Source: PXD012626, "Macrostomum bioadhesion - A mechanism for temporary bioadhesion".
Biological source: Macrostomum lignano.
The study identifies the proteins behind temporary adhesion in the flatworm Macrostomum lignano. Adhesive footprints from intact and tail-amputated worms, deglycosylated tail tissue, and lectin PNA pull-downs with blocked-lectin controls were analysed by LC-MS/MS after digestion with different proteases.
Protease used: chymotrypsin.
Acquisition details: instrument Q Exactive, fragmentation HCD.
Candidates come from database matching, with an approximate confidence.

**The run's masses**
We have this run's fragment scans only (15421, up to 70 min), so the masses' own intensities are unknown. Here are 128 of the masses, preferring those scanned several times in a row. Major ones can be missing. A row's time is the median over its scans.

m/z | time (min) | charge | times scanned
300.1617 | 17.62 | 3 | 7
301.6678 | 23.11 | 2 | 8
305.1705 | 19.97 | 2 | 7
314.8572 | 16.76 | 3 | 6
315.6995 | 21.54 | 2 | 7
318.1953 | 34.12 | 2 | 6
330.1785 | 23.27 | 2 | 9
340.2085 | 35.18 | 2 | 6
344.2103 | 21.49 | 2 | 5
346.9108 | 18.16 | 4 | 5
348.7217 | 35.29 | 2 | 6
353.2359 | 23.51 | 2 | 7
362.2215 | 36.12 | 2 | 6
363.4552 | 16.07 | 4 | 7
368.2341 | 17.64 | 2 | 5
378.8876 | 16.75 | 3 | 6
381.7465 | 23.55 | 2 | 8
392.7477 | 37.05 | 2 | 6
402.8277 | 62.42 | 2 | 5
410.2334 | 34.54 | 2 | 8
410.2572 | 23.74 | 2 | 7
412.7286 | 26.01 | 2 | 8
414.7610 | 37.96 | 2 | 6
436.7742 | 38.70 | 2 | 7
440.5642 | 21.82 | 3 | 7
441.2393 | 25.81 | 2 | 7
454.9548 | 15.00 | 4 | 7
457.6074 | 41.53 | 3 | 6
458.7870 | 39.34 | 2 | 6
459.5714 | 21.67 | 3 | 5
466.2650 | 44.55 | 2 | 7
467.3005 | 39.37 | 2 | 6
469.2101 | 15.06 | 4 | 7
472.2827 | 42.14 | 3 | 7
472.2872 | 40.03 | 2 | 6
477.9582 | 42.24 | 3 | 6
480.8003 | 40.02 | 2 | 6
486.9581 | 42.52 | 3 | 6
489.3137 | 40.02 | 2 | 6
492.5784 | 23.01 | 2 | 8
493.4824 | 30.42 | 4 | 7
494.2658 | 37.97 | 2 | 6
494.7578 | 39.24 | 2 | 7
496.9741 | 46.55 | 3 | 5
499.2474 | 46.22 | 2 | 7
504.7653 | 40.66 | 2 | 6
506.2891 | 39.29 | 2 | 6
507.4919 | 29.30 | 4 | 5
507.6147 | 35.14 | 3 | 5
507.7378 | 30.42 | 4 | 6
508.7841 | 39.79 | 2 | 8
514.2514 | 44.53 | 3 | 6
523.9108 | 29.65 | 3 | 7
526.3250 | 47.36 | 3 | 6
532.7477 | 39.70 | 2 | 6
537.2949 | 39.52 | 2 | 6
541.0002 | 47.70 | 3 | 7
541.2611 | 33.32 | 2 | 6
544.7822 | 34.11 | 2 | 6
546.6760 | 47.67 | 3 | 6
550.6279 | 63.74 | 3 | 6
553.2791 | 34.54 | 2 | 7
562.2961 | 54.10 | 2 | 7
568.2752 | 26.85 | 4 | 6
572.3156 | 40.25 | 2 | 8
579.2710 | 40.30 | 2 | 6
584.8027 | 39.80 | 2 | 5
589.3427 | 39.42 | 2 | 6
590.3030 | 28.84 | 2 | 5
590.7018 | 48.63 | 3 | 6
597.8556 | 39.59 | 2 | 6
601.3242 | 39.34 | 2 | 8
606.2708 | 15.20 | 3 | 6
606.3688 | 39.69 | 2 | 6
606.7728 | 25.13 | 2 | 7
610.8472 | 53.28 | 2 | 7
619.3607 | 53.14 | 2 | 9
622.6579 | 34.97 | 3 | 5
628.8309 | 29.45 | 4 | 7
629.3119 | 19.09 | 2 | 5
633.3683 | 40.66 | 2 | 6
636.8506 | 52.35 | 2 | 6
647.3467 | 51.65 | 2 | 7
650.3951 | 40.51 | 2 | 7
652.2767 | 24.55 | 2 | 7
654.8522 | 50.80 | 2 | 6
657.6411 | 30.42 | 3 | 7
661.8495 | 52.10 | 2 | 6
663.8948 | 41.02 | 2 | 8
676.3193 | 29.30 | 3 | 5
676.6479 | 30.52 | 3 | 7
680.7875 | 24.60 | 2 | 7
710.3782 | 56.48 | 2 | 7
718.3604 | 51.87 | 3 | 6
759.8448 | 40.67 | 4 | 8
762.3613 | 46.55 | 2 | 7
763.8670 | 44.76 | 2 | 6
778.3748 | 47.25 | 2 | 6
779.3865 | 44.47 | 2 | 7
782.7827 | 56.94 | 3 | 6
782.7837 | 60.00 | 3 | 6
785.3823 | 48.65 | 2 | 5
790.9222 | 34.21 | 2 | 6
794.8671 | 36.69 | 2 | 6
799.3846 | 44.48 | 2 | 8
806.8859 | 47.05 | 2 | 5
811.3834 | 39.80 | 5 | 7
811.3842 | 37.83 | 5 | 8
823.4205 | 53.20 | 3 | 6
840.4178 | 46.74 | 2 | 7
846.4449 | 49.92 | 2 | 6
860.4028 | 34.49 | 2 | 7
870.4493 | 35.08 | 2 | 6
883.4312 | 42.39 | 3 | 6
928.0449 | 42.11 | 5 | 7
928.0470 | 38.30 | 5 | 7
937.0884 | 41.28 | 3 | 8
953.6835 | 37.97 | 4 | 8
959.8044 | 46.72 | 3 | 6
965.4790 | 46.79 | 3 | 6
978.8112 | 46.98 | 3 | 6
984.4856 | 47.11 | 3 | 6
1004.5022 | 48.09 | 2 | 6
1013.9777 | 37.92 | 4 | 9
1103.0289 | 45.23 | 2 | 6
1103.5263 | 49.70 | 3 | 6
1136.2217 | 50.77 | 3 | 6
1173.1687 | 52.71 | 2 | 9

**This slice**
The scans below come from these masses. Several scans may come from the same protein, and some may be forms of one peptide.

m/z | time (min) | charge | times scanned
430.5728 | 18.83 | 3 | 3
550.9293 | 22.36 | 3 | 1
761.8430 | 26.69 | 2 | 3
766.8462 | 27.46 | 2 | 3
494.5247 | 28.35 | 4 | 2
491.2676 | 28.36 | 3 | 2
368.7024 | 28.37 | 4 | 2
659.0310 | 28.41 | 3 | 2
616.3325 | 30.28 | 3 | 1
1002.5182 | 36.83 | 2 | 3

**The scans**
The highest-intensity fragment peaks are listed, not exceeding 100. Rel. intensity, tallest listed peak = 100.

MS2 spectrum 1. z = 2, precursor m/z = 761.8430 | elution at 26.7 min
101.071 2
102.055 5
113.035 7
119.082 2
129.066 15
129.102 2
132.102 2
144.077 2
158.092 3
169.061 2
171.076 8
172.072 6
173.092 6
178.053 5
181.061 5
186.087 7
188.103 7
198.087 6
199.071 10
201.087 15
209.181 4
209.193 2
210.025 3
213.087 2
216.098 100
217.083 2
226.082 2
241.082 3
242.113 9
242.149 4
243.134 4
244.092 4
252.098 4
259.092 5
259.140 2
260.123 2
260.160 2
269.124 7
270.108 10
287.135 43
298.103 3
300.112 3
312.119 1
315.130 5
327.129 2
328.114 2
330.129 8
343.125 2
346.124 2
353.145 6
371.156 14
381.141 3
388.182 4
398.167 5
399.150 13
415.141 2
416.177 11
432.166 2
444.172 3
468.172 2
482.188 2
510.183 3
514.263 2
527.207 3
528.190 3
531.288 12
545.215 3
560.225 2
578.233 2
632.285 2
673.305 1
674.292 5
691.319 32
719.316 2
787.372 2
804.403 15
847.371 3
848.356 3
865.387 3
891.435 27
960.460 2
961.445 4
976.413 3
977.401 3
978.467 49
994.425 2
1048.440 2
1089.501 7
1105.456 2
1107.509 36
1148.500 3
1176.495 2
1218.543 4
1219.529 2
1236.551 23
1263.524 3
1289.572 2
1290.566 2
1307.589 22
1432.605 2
Fragment ions: 101.071 Q immonium; 102.055 E immonium; 132.102 y1; 158.092 internal-NA-CO; 173.092 internal-AE-CO; 186.087 internal-NA; 188.103 a2; 198.087 b2-H2O; 199.071 b2-NH3; 201.087 internal-AE; 216.098 b2; 217.083 internal-ES; 241.082 internal-EE-H2O; 242.149 y2-H2O; 243.134 y2-NH3; 244.092 internal-DQ; 259.092 internal-EE; 259.140 a3; 260.160 y2; 269.124 b3-H2O; 270.108 b3-NH3; 287.135 b3; 312.119 internal-AEE-H2O; 315.130 internal-NAE; 328.114 internal-EES-H2O; 330.129 internal-AEE; 346.124 internal-EES; 388.182 a4; 398.167 b4-H2O; 399.150 b4-NH3; 416.177 b4; 432.166 internal-C[Carbamidomethyl]RD; 444.172 internal-NAEE; 514.263 y4-NH3; 527.207 b5-H2O; 528.190 b5-NH3; 531.288 y4; 545.215 b5; 560.225 internal-C[Carbamidomethyl]RDQ; 673.305 y5-H2O; 674.292 y5-NH3; 691.319 y5; 787.372 y6-NH3; 804.403 y6; 891.435 y7; 960.460 y8-H2O; 961.445 y8-NH3; 978.467 y8; 1089.501 y9-H2O; 1107.509 y9; 1148.500 b10; 1218.543 y10-H2O; 1219.529 y10-NH3; 1236.551 y10; 1263.524 b11; 1289.572 y11-H2O; 1290.566 y11-NH3; 1307.589 y11
Peptide: TNAEESSIC[Carbamidomethyl]RDQL
P(correct): 0.99

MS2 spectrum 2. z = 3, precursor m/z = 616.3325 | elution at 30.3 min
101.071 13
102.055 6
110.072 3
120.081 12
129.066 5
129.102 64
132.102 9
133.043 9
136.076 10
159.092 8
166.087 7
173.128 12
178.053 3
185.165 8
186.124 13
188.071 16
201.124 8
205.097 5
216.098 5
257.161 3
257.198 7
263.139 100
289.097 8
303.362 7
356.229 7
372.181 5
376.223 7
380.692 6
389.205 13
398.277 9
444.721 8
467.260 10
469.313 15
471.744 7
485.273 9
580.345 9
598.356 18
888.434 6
Fragment ions: 101.071 Q immonium; 102.055 E immonium; 120.081 F immonium; 129.066 internal-AG; 129.102 b2++; 133.043 C(cam) immonium; 166.087 y1; 186.124 internal-GK; 216.098 internal-TN; 257.161 internal-AGK; 257.198 b2; 263.139 y2; 289.097 internal-QC[Carbamidomethyl]; 356.229 internal-AGKV; 372.181 b6-NH3++; 376.223 y3; 380.692 b6++; 398.277 internal-GKVL; 444.721 b7++; 888.434 b7
Peptide: KKTNQC[Carbamidomethyl]QVEAGKVLPF
P(correct): 0.90

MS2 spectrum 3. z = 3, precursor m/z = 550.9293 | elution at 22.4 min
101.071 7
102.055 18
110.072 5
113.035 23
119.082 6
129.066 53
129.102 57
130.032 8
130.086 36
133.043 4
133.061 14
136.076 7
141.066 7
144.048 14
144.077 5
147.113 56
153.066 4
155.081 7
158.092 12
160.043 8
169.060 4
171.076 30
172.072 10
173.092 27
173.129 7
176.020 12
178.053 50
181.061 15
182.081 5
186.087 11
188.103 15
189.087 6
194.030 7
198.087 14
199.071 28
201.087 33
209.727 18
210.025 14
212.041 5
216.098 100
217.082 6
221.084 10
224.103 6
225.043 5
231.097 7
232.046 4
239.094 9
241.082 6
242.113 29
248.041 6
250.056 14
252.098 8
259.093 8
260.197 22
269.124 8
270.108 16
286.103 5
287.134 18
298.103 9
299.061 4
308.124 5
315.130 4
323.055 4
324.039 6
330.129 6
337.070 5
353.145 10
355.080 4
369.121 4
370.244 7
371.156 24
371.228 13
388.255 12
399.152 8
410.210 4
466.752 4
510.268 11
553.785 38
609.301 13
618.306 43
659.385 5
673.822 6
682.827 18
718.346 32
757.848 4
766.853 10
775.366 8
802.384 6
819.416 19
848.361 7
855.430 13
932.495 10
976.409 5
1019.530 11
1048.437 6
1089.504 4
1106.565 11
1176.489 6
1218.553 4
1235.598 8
Relative to scan 1, the neutral mass is about 128.09 Da heavier. Shared peaks include scan 1's b2 and b3. Moved by the same mass: that scan's y1 to 260.197 (y2 here), y2 to 388.255 (y3 here), y4 to 659.385 (y5 here), y5 to 819.416 (y6 here), y6 to 932.495 (y7 here).
Fragment ions: 101.071 Q immonium; 102.055 E immonium; 129.102 y1-H2O; 130.086 y1-NH3; 133.043 C(cam) immonium; 147.113 y1; 158.092 internal-NA-CO; 173.092 internal-AE-CO; 186.087 internal-NA; 188.103 a2; 189.087 internal-ES-CO; 198.087 b2-H2O; 199.071 b2-NH3; 201.087 internal-AE; 216.098 b2; 217.082 internal-ES; 231.097 internal-EE-CO; 241.082 internal-EE-H2O; 259.093 internal-EE; 260.197 y2; 269.124 b3-H2O; 270.108 b3-NH3; 287.134 b3; 315.130 internal-NAE; 330.129 internal-AEE; 370.244 y3-H2O; 371.228 y3-NH3; 388.255 y3; 399.152 b4-NH3; 410.210 y6++; 466.752 y7++; 510.268 y8++; 553.785 y9++; 609.301 y10-H2O++; 618.306 y10++; 659.385 y5; 673.822 y11-H2O++; 682.827 y11++; 718.346 y12++; 766.853 y13-NH3++; 775.366 y13++; 802.384 y6-NH3; 819.416 y6; 932.495 y7; 1019.530 y8; 1106.565 y9; 1235.598 y10
Peptide: TNAEESSIC[Carbamidomethyl]RDQLK
P(correct): 0.99

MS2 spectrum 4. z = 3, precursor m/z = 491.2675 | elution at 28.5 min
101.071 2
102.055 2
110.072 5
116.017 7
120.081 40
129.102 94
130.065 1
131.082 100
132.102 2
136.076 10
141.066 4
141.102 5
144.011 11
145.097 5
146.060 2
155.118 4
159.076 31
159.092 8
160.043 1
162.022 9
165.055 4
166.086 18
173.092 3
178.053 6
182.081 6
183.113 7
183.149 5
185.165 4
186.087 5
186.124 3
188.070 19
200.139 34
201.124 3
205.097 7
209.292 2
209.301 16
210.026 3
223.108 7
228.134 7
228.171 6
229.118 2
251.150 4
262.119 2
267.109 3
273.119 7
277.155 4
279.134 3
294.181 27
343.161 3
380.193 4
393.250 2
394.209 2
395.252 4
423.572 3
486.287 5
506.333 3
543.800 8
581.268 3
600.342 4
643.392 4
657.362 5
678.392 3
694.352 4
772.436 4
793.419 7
Fragment ions: 102.055 E immonium; 110.072 H immonium; 120.081 F immonium; 131.082 a2; 141.066 b2-H2O; 159.076 b2; 166.086 y1; 186.087 internal-AN; 200.139 internal-AK; 201.124 internal-ID-CO; 228.134 internal-NI; 228.171 internal-VK; 229.118 internal-ID; 251.150 internal-HL; 267.109 internal-EH; 273.119 b3; 277.155 y2-NH3; 294.181 y2; 343.161 internal-NID; 380.193 internal-EHL; 393.250 y3; 486.287 y8++; 506.333 y4; 543.800 y9++; 600.342 y10++; 643.392 y5; 657.362 y11++; 772.436 y6
Peptide: SANIDAKEHLVKF
P(correct): 0.99

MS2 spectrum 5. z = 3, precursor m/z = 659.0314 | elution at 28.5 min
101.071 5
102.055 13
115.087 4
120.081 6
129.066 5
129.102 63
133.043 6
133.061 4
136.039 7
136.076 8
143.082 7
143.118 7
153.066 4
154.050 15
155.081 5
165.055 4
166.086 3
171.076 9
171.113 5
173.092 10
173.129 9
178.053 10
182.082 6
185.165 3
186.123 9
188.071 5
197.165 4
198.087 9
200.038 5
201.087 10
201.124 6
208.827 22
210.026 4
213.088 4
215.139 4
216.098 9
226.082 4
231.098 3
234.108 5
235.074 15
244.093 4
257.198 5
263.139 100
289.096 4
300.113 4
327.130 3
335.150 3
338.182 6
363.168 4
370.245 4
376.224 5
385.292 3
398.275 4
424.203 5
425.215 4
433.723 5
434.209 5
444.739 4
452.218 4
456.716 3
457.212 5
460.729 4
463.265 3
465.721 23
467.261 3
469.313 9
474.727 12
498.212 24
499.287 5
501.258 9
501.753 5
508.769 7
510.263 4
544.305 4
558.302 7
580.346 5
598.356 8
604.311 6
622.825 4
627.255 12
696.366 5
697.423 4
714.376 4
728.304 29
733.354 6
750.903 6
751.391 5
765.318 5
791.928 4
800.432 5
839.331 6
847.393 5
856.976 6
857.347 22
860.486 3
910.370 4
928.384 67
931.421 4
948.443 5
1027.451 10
Compared with scan 2, the neutral mass is about 128.10 Da heavier. The peaks in common include scan 2's b2, b2++, y1, y2 and y3. Shifted by that mass, divided by the ion's charge: scan 2's b6++ to 444.739 (b7++ here), b7++ to 508.769 (b8++ here).
Fragment ions: 101.071 Q immonium; 102.055 E immonium; 120.081 F immonium; 129.102 b2++; 133.043 C(cam) immonium; 166.086 y1; 257.198 b2; 263.139 y2; 376.224 y3; 385.292 b3; 398.275 internal-GKVL; 444.739 b7++; 469.313 b4-NH3; 508.769 b8++; 544.305 y10++; 558.302 b9++; 622.825 b10++; 750.903 b13++; 791.928 b14-NH3++; 800.432 b14++; 856.976 b15++; 860.486 y8
Peptide: KKKTNQC[Carbamidomethyl]QVEAGKVLPF
P(correct): 0.99

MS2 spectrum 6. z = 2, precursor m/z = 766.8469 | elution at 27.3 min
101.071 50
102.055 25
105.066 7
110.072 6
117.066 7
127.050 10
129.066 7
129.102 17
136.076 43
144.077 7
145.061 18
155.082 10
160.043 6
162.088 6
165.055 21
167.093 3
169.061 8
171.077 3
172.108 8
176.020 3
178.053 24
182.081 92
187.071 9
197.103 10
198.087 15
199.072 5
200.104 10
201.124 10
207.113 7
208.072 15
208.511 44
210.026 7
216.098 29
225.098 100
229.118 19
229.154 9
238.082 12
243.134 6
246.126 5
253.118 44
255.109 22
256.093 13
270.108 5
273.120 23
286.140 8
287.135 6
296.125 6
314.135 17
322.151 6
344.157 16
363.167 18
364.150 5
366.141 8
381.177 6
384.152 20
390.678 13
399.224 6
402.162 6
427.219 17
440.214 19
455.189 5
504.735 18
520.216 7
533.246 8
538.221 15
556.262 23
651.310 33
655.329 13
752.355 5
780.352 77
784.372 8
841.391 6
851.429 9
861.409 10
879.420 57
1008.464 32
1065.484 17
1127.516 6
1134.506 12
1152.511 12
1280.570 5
Fragment ions: 101.071 Q immonium; 102.055 E immonium; 110.072 H immonium; 117.066 internal-GS-CO; 127.050 internal-GS-H2O; 136.076 Y immonium; 145.061 internal-GS; 169.061 internal-EG-H2O; 172.108 internal-QA-CO; 182.081 y1; 187.071 internal-EG; 197.103 a2; 198.087 internal-SQ-H2O; 200.104 internal-QA; 201.124 internal-EV-CO; 216.098 internal-SQ; 225.098 b2; 229.118 internal-EV; 243.134 internal-EI; 253.118 y2; 255.109 internal-GSQ-H2O; 273.120 internal-GSQ; 286.140 internal-VEG; 287.135 internal-SQA; 296.125 internal-PSE-H2O; 314.135 internal-PSE; 322.151 b3; 344.157 internal-GSQA; 363.167 y3-H2O; 364.150 y3-NH3; 381.177 y3; 390.678 b7++; 402.162 internal-EGSQ; 427.219 internal-PSEI; 440.214 b8++; 504.735 b9++; 520.216 b5-H2O; 533.246 b10++; 538.221 b5; 556.262 internal-PSEIE; 651.310 b6; 655.329 internal-PSEIEV; 752.355 a7; 780.352 b7; 851.429 a8; 861.409 b8-H2O; 879.420 b8; 1008.464 b9; 1065.484 b10; 1134.506 b11-H2O; 1152.511 b11; 1280.570 b12
Peptide: SHPSEIEVEGSQAY
P(correct): 0.99

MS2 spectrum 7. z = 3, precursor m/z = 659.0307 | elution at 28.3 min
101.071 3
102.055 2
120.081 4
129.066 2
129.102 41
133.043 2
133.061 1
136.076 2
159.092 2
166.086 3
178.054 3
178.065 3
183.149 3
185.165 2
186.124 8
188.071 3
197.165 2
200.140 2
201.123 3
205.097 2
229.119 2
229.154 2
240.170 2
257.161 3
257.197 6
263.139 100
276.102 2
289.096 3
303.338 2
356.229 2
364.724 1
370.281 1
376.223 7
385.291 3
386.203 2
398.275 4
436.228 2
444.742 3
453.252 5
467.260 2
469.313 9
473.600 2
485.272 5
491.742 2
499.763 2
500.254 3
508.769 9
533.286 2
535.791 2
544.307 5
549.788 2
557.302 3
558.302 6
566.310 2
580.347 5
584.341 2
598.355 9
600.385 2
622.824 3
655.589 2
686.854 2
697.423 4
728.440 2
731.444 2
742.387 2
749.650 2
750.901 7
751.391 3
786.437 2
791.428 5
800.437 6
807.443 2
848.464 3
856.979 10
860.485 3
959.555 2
The same precursor as scan 5 and at about the same time. Shared peaks include scan 5's b13++, b14++, b15++, y1, y2, y3, y8 and y10++.
Fragment ions: 101.071 Q immonium; 102.055 E immonium; 120.081 F immonium; 129.066 internal-AG; 129.102 b2++; 133.043 C(cam) immonium; 166.086 y1; 186.124 internal-GK; 201.123 internal-VE-CO; 229.119 internal-VE; 240.170 b2-NH3; 257.161 internal-AGK; 257.197 b2; 263.139 y2; 289.096 internal-QC[Carbamidomethyl]; 356.229 internal-AGKV; 364.724 b6++; 376.223 y3; 385.291 b3; 386.203 internal-EAGK; 398.275 internal-GKVL; 436.228 b7-NH3++; 444.742 b7++; 469.313 b4-NH3; 499.763 b8-H2O++; 500.254 b8-NH3++; 508.769 b8++; 535.791 y10-NH3++; 544.307 y10++; 549.788 b9-NH3++; 558.302 b9++; 600.385 b5; 622.824 b10++; 686.854 b12++; 728.440 b6; 731.444 y7; 742.387 b13-NH3++; 750.901 b13++; 791.428 b14-H2O++; 800.437 b14++; 848.464 b15-NH3++; 856.979 b15++; 860.485 y8; 959.555 y9
Peptide: KKKTNQC[Carbamidomethyl]QVEAGKVLPF
P(correct): 0.99

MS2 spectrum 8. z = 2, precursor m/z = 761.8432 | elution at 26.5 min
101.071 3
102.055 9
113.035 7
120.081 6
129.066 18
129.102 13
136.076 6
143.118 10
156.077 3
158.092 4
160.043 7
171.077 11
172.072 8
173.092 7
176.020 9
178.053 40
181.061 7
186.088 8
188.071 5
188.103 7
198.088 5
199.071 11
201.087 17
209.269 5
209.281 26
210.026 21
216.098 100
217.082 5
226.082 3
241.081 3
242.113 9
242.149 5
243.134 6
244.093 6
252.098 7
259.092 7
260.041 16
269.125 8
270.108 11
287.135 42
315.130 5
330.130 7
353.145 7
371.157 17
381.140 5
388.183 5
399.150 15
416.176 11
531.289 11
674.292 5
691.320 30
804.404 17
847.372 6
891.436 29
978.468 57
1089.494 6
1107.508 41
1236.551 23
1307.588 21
Same precursor as scan 1 and at about the same time. Shared peaks include scan 1's y4, y5, y6, y7, y8, y9, y10 and y11.
Fragment ions: 101.071 Q immonium; 102.055 E immonium; 158.092 internal-NA-CO; 173.092 internal-AE-CO; 186.088 internal-NA; 188.103 a2; 198.088 b2-H2O; 199.071 b2-NH3; 201.087 internal-AE; 216.098 b2; 217.082 internal-ES; 241.081 internal-EE-H2O; 242.149 y2-H2O; 243.134 y2-NH3; 244.093 internal-DQ; 259.092 internal-EE; 269.125 b3-H2O; 270.108 b3-NH3; 287.135 b3; 315.130 internal-NAE; 330.130 internal-AEE; 388.183 a4; 399.150 b4-NH3; 416.176 b4; 531.289 y4; 674.292 y5-NH3; 691.320 y5; 804.404 y6; 891.436 y7; 978.468 y8; 1089.494 y9-H2O; 1107.508 y9; 1236.551 y10; 1307.588 y11
Peptide: TNAEESSIC[Carbamidomethyl]RDQL
P(correct): 0.99

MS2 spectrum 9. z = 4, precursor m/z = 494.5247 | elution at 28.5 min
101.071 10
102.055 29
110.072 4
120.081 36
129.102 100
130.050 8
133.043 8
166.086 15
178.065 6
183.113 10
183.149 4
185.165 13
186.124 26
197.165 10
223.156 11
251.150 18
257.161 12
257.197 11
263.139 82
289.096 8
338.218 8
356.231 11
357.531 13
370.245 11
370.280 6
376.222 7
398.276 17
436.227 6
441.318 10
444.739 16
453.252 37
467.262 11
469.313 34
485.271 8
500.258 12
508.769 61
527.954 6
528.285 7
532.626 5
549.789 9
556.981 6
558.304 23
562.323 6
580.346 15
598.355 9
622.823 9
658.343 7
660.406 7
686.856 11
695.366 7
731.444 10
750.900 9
Same neutral mass as scan 7, in a different charge state and at about the same time. Shared peaks include that scan's b9++, b10++, b12++, b13++, y1, y2, y3 and y7.
Fragment ions: 101.071 Q immonium; 102.055 E immonium; 120.081 F immonium; 129.102 b2++; 133.043 C(cam) immonium; 166.086 y1; 186.124 internal-GK; 257.161 internal-AGK; 257.197 b2; 263.139 y2; 289.096 internal-QC[Carbamidomethyl]; 356.231 internal-AGKV; 376.222 y3; 398.276 internal-GKVL; 436.227 b7-NH3++; 444.739 b7++; 469.313 b4-NH3; 500.258 b8-NH3++; 508.769 b8++; 549.789 b9-NH3++; 558.304 b9++; 622.823 b10++; 658.343 b11++; 660.406 y6; 686.856 b12++; 731.444 y7; 750.900 b13++
Peptide: KKKTNQC[Carbamidomethyl]QVEAGKVLPF
P(correct): 0.99

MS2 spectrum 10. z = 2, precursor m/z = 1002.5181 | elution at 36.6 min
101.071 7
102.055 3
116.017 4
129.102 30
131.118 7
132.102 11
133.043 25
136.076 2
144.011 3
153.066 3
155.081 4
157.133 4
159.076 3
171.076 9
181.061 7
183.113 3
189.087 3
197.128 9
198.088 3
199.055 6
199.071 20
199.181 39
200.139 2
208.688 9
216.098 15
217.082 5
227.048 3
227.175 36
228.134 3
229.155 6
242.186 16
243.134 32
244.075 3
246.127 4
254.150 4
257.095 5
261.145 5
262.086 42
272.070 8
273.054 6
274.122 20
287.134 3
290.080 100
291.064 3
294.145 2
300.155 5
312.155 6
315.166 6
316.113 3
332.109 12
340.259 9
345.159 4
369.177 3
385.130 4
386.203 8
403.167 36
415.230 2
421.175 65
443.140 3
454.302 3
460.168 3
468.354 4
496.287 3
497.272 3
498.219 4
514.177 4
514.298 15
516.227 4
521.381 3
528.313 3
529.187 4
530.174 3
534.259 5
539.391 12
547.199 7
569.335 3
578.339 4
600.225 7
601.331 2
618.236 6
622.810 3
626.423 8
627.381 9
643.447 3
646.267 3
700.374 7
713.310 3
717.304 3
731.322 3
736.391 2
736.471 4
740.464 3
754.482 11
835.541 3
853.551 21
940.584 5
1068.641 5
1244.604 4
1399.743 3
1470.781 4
Fragment ions: 101.071 Q immonium; 102.055 E immonium; 132.102 y1; 133.043 C(cam) immonium; 199.181 a2; 227.175 b2; 243.134 y2-H2O; 261.145 y2; 287.134 internal-ASQ; 300.155 internal-DAI; 315.166 internal-SQV; 316.113 internal-EDA; 332.109 internal-SED; 340.259 b3; 345.159 internal-AIC[Carbamidomethyl]; 386.203 internal-ASQV; 403.167 y3-H2O; 415.230 internal-KASQ; 421.175 y3; 460.168 internal-QSED; 468.354 b4; 521.381 b5-H2O; 534.259 y4; 539.391 b5; 569.335 b11-H2O++; 578.339 b11++; 626.423 b6; 700.374 b13++; 736.471 b7-H2O; 754.482 b7; 835.541 b8-H2O; 853.551 b8; 940.584 b9; 1068.641 b10; 1399.743 b13; 1470.781 b14
Peptide: IIIKASQVSQSEDAIC[Carbamidomethyl]EL
P(correct): 0.99

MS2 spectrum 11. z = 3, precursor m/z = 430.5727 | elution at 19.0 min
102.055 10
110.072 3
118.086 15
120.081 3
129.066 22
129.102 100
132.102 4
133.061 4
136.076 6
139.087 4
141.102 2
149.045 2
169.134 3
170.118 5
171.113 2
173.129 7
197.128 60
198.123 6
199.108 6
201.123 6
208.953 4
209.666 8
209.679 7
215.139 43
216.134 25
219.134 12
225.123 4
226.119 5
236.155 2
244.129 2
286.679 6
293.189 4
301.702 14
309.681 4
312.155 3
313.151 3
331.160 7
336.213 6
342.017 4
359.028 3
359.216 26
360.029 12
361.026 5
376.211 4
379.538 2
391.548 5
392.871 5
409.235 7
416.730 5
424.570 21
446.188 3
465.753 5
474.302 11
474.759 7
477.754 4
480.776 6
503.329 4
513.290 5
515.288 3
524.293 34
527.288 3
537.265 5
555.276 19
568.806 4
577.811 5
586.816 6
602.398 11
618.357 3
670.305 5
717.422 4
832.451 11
Fragment ions: 102.055 a1; 118.086 y1; 198.123 internal-SK-H2O; 201.123 y2-H2O; 215.139 a2; 216.134 internal-SK; 219.134 y2; 225.123 b2-H2O; 244.129 internal-KD; 293.189 y5-NH3++; 301.702 y5++; 312.155 b3-H2O; 313.151 internal-SKD-H2O; 331.160 internal-SKD; 359.216 y6++; 416.730 y7++; 424.570 precursor-H2O+++; 446.188 internal-SKDD; 474.302 y4; 477.754 b8-H2O++; 480.776 y8++; 515.288 y9-H2O++; 524.293 y9++; 527.288 b9-H2O++; 555.276 b5-H2O; 577.811 b10-H2O++; 586.816 b10++; 602.398 y5; 670.305 b6-H2O; 717.422 y6; 832.451 y7
Peptide: EISKDDKRVTV
P(correct): 0.99

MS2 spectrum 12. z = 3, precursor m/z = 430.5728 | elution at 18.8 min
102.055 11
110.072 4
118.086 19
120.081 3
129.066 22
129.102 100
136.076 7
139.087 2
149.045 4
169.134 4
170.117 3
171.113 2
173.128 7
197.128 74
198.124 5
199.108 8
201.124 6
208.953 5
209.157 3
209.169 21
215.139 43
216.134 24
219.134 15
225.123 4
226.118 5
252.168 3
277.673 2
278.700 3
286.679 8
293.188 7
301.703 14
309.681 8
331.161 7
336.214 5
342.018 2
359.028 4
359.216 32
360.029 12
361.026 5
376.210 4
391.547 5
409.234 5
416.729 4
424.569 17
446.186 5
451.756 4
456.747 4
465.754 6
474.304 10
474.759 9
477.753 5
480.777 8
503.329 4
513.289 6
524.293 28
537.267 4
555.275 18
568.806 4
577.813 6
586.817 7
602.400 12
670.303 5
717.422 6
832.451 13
Same precursor as scan 11 and at about the same time. Shared peaks include that scan's y5, y5++, y6, y6++, y7, y7++, y8++ and y9++.
Fragment ions: 102.055 a1; 118.086 y1; 198.124 internal-SK-H2O; 201.124 y2-H2O; 215.139 a2; 216.134 internal-SK; 219.134 y2; 225.123 b2-H2O; 293.188 y5-NH3++; 301.703 y5++; 331.161 internal-SKD; 359.216 y6++; 416.729 y7++; 424.569 precursor-H2O+++; 446.186 internal-SKDD; 474.304 y4; 477.753 b8-H2O++; 480.777 y8++; 524.293 y9++; 555.275 b5-H2O; 577.813 b10-H2O++; 586.817 b10++; 602.400 y5; 670.303 b6-H2O; 717.422 y6; 832.451 y7
Peptide: EISKDDKRVTV
P(correct): 0.99

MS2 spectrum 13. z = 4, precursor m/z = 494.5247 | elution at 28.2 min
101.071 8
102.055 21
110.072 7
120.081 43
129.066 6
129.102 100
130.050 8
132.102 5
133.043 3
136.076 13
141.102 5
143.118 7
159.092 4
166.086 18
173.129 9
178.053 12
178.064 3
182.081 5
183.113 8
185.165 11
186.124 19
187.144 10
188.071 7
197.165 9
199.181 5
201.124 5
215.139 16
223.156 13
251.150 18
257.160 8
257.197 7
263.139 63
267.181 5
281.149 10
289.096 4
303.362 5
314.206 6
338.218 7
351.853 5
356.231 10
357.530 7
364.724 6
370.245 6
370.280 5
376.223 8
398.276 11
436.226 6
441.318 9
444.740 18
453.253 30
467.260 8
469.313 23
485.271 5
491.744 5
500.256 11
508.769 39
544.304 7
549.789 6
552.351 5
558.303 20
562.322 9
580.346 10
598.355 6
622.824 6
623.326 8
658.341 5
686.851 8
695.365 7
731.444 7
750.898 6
Same precursor as scan 9 and at about the same time. The peaks in common include scan 9's b10++, b11++, b12++, b13++, y1, y2, y3 and y7.
Fragment ions: 101.071 Q immonium; 102.055 E immonium; 120.081 F immonium; 129.066 internal-AG; 129.102 b2++; 133.043 C(cam) immonium; 166.086 y1; 186.124 internal-GK; 257.160 internal-AGK; 257.197 b2; 263.139 y2; 289.096 internal-QC[Carbamidomethyl]; 356.231 internal-AGKV; 364.724 b6++; 376.223 y3; 398.276 internal-GKVL; 436.226 b7-NH3++; 444.740 b7++; 469.313 b4-NH3; 500.256 b8-NH3++; 508.769 b8++; 549.789 b9-NH3++; 558.303 b9++; 622.824 b10++; 623.326 b10++ M+1; 658.341 b11++; 686.851 b12++; 731.444 y7; 750.898 b13++
Peptide: KKKTNQC[Carbamidomethyl]QVEAGKVLPF
P(correct): 0.99

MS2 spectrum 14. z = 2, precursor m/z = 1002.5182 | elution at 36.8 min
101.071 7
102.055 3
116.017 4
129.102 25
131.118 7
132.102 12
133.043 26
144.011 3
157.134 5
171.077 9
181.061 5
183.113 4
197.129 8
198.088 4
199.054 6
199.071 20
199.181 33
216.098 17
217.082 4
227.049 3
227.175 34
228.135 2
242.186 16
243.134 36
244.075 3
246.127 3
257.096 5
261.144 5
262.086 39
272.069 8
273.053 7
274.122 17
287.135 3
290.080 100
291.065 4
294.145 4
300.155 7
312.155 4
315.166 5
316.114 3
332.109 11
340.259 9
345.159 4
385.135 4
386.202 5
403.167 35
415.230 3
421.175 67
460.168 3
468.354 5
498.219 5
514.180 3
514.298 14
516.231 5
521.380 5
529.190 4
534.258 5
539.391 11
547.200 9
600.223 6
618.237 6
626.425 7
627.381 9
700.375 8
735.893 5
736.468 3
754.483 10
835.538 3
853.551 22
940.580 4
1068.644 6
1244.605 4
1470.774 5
Same precursor as scan 10 and at about the same time. Recurring here: that scan's b9, b10, b13++, b14, y1, y2, y3 and y4.
Fragment ions: 101.071 Q immonium; 102.055 E immonium; 132.102 y1; 133.043 C(cam) immonium; 198.088 internal-SQ-H2O; 199.071 internal-SE-H2O; 199.181 a2; 216.098 internal-SQ; 217.082 internal-SE; 227.175 b2; 228.135 internal-QV; 242.186 internal-IK; 243.134 y2-H2O; 246.127 internal-IC[Carbamidomethyl]-CO; 261.144 y2; 262.086 internal-C[Carbamidomethyl]E-CO; 272.069 internal-C[Carbamidomethyl]E-H2O; 274.122 internal-IC[Carbamidomethyl]; 287.135 internal-ASQ; 290.080 internal-C[Carbamidomethyl]E; 300.155 internal-DAI; 315.166 internal-SQV; 316.114 internal-EDA; 332.109 internal-SED; 340.259 b3; 345.159 internal-AIC[Carbamidomethyl]; 386.202 internal-ASQV; 403.167 y3-H2O; 415.230 internal-KASQ; 421.175 y3; 460.168 internal-QSED; 468.354 b4; 521.380 b5-H2O; 534.258 y4; 539.391 b5; 626.425 b6; 700.375 b13++; 735.893 b14++; 736.468 b7-H2O; 754.483 b7; 835.538 b8-H2O; 853.551 b8; 940.580 b9; 1068.644 b10; 1470.774 b14
Peptide: IIIKASQVSQSEDAIC[Carbamidomethyl]EL
P(correct): 0.99

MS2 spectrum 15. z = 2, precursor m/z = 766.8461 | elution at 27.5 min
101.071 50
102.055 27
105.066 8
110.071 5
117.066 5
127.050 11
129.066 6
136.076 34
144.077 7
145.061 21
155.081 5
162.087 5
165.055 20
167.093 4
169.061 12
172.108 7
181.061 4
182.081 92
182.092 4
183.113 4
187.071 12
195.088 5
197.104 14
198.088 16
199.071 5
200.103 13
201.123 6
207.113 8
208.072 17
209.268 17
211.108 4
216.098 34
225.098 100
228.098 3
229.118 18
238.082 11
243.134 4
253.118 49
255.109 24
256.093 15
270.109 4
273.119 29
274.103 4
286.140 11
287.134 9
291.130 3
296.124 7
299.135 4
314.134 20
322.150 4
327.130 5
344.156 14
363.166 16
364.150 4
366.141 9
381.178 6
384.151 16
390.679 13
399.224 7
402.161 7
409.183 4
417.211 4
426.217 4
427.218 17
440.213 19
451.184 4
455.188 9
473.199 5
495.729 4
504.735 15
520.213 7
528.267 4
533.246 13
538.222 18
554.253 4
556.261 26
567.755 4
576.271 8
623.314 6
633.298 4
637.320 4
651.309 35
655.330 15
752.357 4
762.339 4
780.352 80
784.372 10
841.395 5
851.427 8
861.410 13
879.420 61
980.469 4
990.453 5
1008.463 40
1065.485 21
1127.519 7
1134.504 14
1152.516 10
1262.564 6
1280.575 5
The same precursor as scan 6 and at about the same time. The peaks in common include scan 6's b9++, b10, b10++, b11, b12, y1, y2 and y3.
Fragment ions: 101.071 Q immonium; 102.055 E immonium; 110.071 H immonium; 117.066 internal-GS-CO; 127.050 internal-GS-H2O; 136.076 Y immonium; 145.061 internal-GS; 169.061 internal-EG-H2O; 172.108 internal-QA-CO; 182.081 y1; 187.071 internal-EG; 197.104 a2; 198.088 internal-SQ-H2O; 200.103 internal-QA; 201.123 internal-EV-CO; 211.108 internal-EV-H2O; 216.098 internal-SQ; 225.098 b2; 229.118 internal-EV; 243.134 internal-EI; 253.118 y2; 255.109 internal-GSQ-H2O; 256.093 internal-EGS-H2O; 273.119 internal-GSQ; 274.103 internal-EGS; 286.140 internal-VEG; 287.134 internal-SQA; 296.124 internal-PSE-H2O; 314.134 internal-PSE; 322.150 b3; 344.156 internal-GSQA; 363.166 y3-H2O; 364.150 y3-NH3; 381.178 y3; 390.679 b7++; 402.161 internal-EGSQ; 409.183 b4; 427.218 internal-PSEI; 440.213 b8++; 451.184 y4-NH3; 495.729 b9-H2O++; 504.735 b9++; 520.213 b5-H2O; 533.246 b10++; 538.222 b5; 556.261 internal-PSEIE; 567.755 b11-H2O++; 623.314 a6; 633.298 b6-H2O; 651.309 b6; 655.330 internal-PSEIEV; 752.357 a7; 762.339 b7-H2O; 780.352 b7; 851.427 a8; 861.410 b8-H2O; 879.420 b8; 980.469 a9; 990.453 b9-H2O; 1008.463 b9; 1065.485 b10; 1134.504 b11-H2O; 1152.516 b11; 1262.564 b12-H2O; 1280.575 b12
Peptide: SHPSEIEVEGSQAY
P(correct): 0.99

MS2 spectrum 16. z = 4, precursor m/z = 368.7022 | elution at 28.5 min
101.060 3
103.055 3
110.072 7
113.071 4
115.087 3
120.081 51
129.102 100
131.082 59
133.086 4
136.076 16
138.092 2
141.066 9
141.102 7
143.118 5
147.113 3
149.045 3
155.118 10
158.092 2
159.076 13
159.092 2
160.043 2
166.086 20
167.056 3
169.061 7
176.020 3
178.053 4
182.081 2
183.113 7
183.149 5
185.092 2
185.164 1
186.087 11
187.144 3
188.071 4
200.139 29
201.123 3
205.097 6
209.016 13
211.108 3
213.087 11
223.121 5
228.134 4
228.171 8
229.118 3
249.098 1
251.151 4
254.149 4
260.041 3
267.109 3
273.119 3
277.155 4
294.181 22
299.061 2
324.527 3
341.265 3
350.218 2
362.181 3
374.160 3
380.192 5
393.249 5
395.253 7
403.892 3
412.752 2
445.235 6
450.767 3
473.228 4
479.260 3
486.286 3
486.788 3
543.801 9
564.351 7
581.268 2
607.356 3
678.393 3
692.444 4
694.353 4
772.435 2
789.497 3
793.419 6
The same neutral mass as scan 4, in a different charge state and at about the same time. Shared peaks include that scan's b2, b3, y1, y2, y3, y6, y8++ and y9++.
Fragment ions: 110.072 H immonium; 120.081 F immonium; 131.082 a2; 141.066 b2-H2O; 159.076 b2; 166.086 y1; 273.119 b3; 277.155 y2-NH3; 294.181 y2; 324.527 y8+++; 350.218 internal-HLV; 362.181 internal-EHL-H2O; 380.192 internal-EHL; 393.249 y3; 450.767 y7++; 479.260 internal-EHLV; 486.286 y8++; 486.788 y8++ M+1; 543.801 y9++; 772.435 y6
Peptide: SANIDAKEHLVKF
P(correct): 0.99

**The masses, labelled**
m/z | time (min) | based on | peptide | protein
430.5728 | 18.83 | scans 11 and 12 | EISKDDKRVTV | Vitellogenin domain-containing protein (A0A1I8JCU4)
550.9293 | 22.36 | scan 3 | TNAEESSIC[Carbamidomethyl]RDQLK | Vitellogenin domain-containing protein (A0A1I8JCU4)
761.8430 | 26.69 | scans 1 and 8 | TNAEESSIC[Carbamidomethyl]RDQL | Vitellogenin domain-containing protein (A0A1I8JCU4)
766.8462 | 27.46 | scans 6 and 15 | SHPSEIEVEGSQAY | Vitellogenin domain-containing protein (A0A1I8JCU4)
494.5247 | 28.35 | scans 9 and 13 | KKKTNQC[Carbamidomethyl]QVEAGKVLPF | Vitellogenin domain-containing protein (A0A1I8JCU4)
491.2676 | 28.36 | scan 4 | SANIDAKEHLVKF | Vitellogenin domain-containing protein (A0A1I8JCU4)
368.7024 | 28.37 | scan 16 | SANIDAKEHLVKF | Vitellogenin domain-containing protein (A0A1I8JCU4)
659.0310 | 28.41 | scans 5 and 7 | KKKTNQC[Carbamidomethyl]QVEAGKVLPF | Vitellogenin domain-containing protein (A0A1I8JCU4)
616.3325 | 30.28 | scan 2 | KKTNQC[Carbamidomethyl]QVEAGKVLPF | Vitellogenin domain-containing protein (A0A1I8JCU4)
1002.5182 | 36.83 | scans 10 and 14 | IIIKASQVSQSEDAIC[Carbamidomethyl]EL | Vitellogenin domain-containing protein (A0A1I8JCU4)

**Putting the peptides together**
- Scans 1, 2, 3, 4, 5, 6, 7, 8, 9, 10, 11, 12, 13, 14, 15 and 16: 8 peptides of Vitellogenin domain-containing protein (A0A1I8JCU4). These scans cover residues 1764-1787, 1795-1826 and 1833-1862 of its 2081 residues.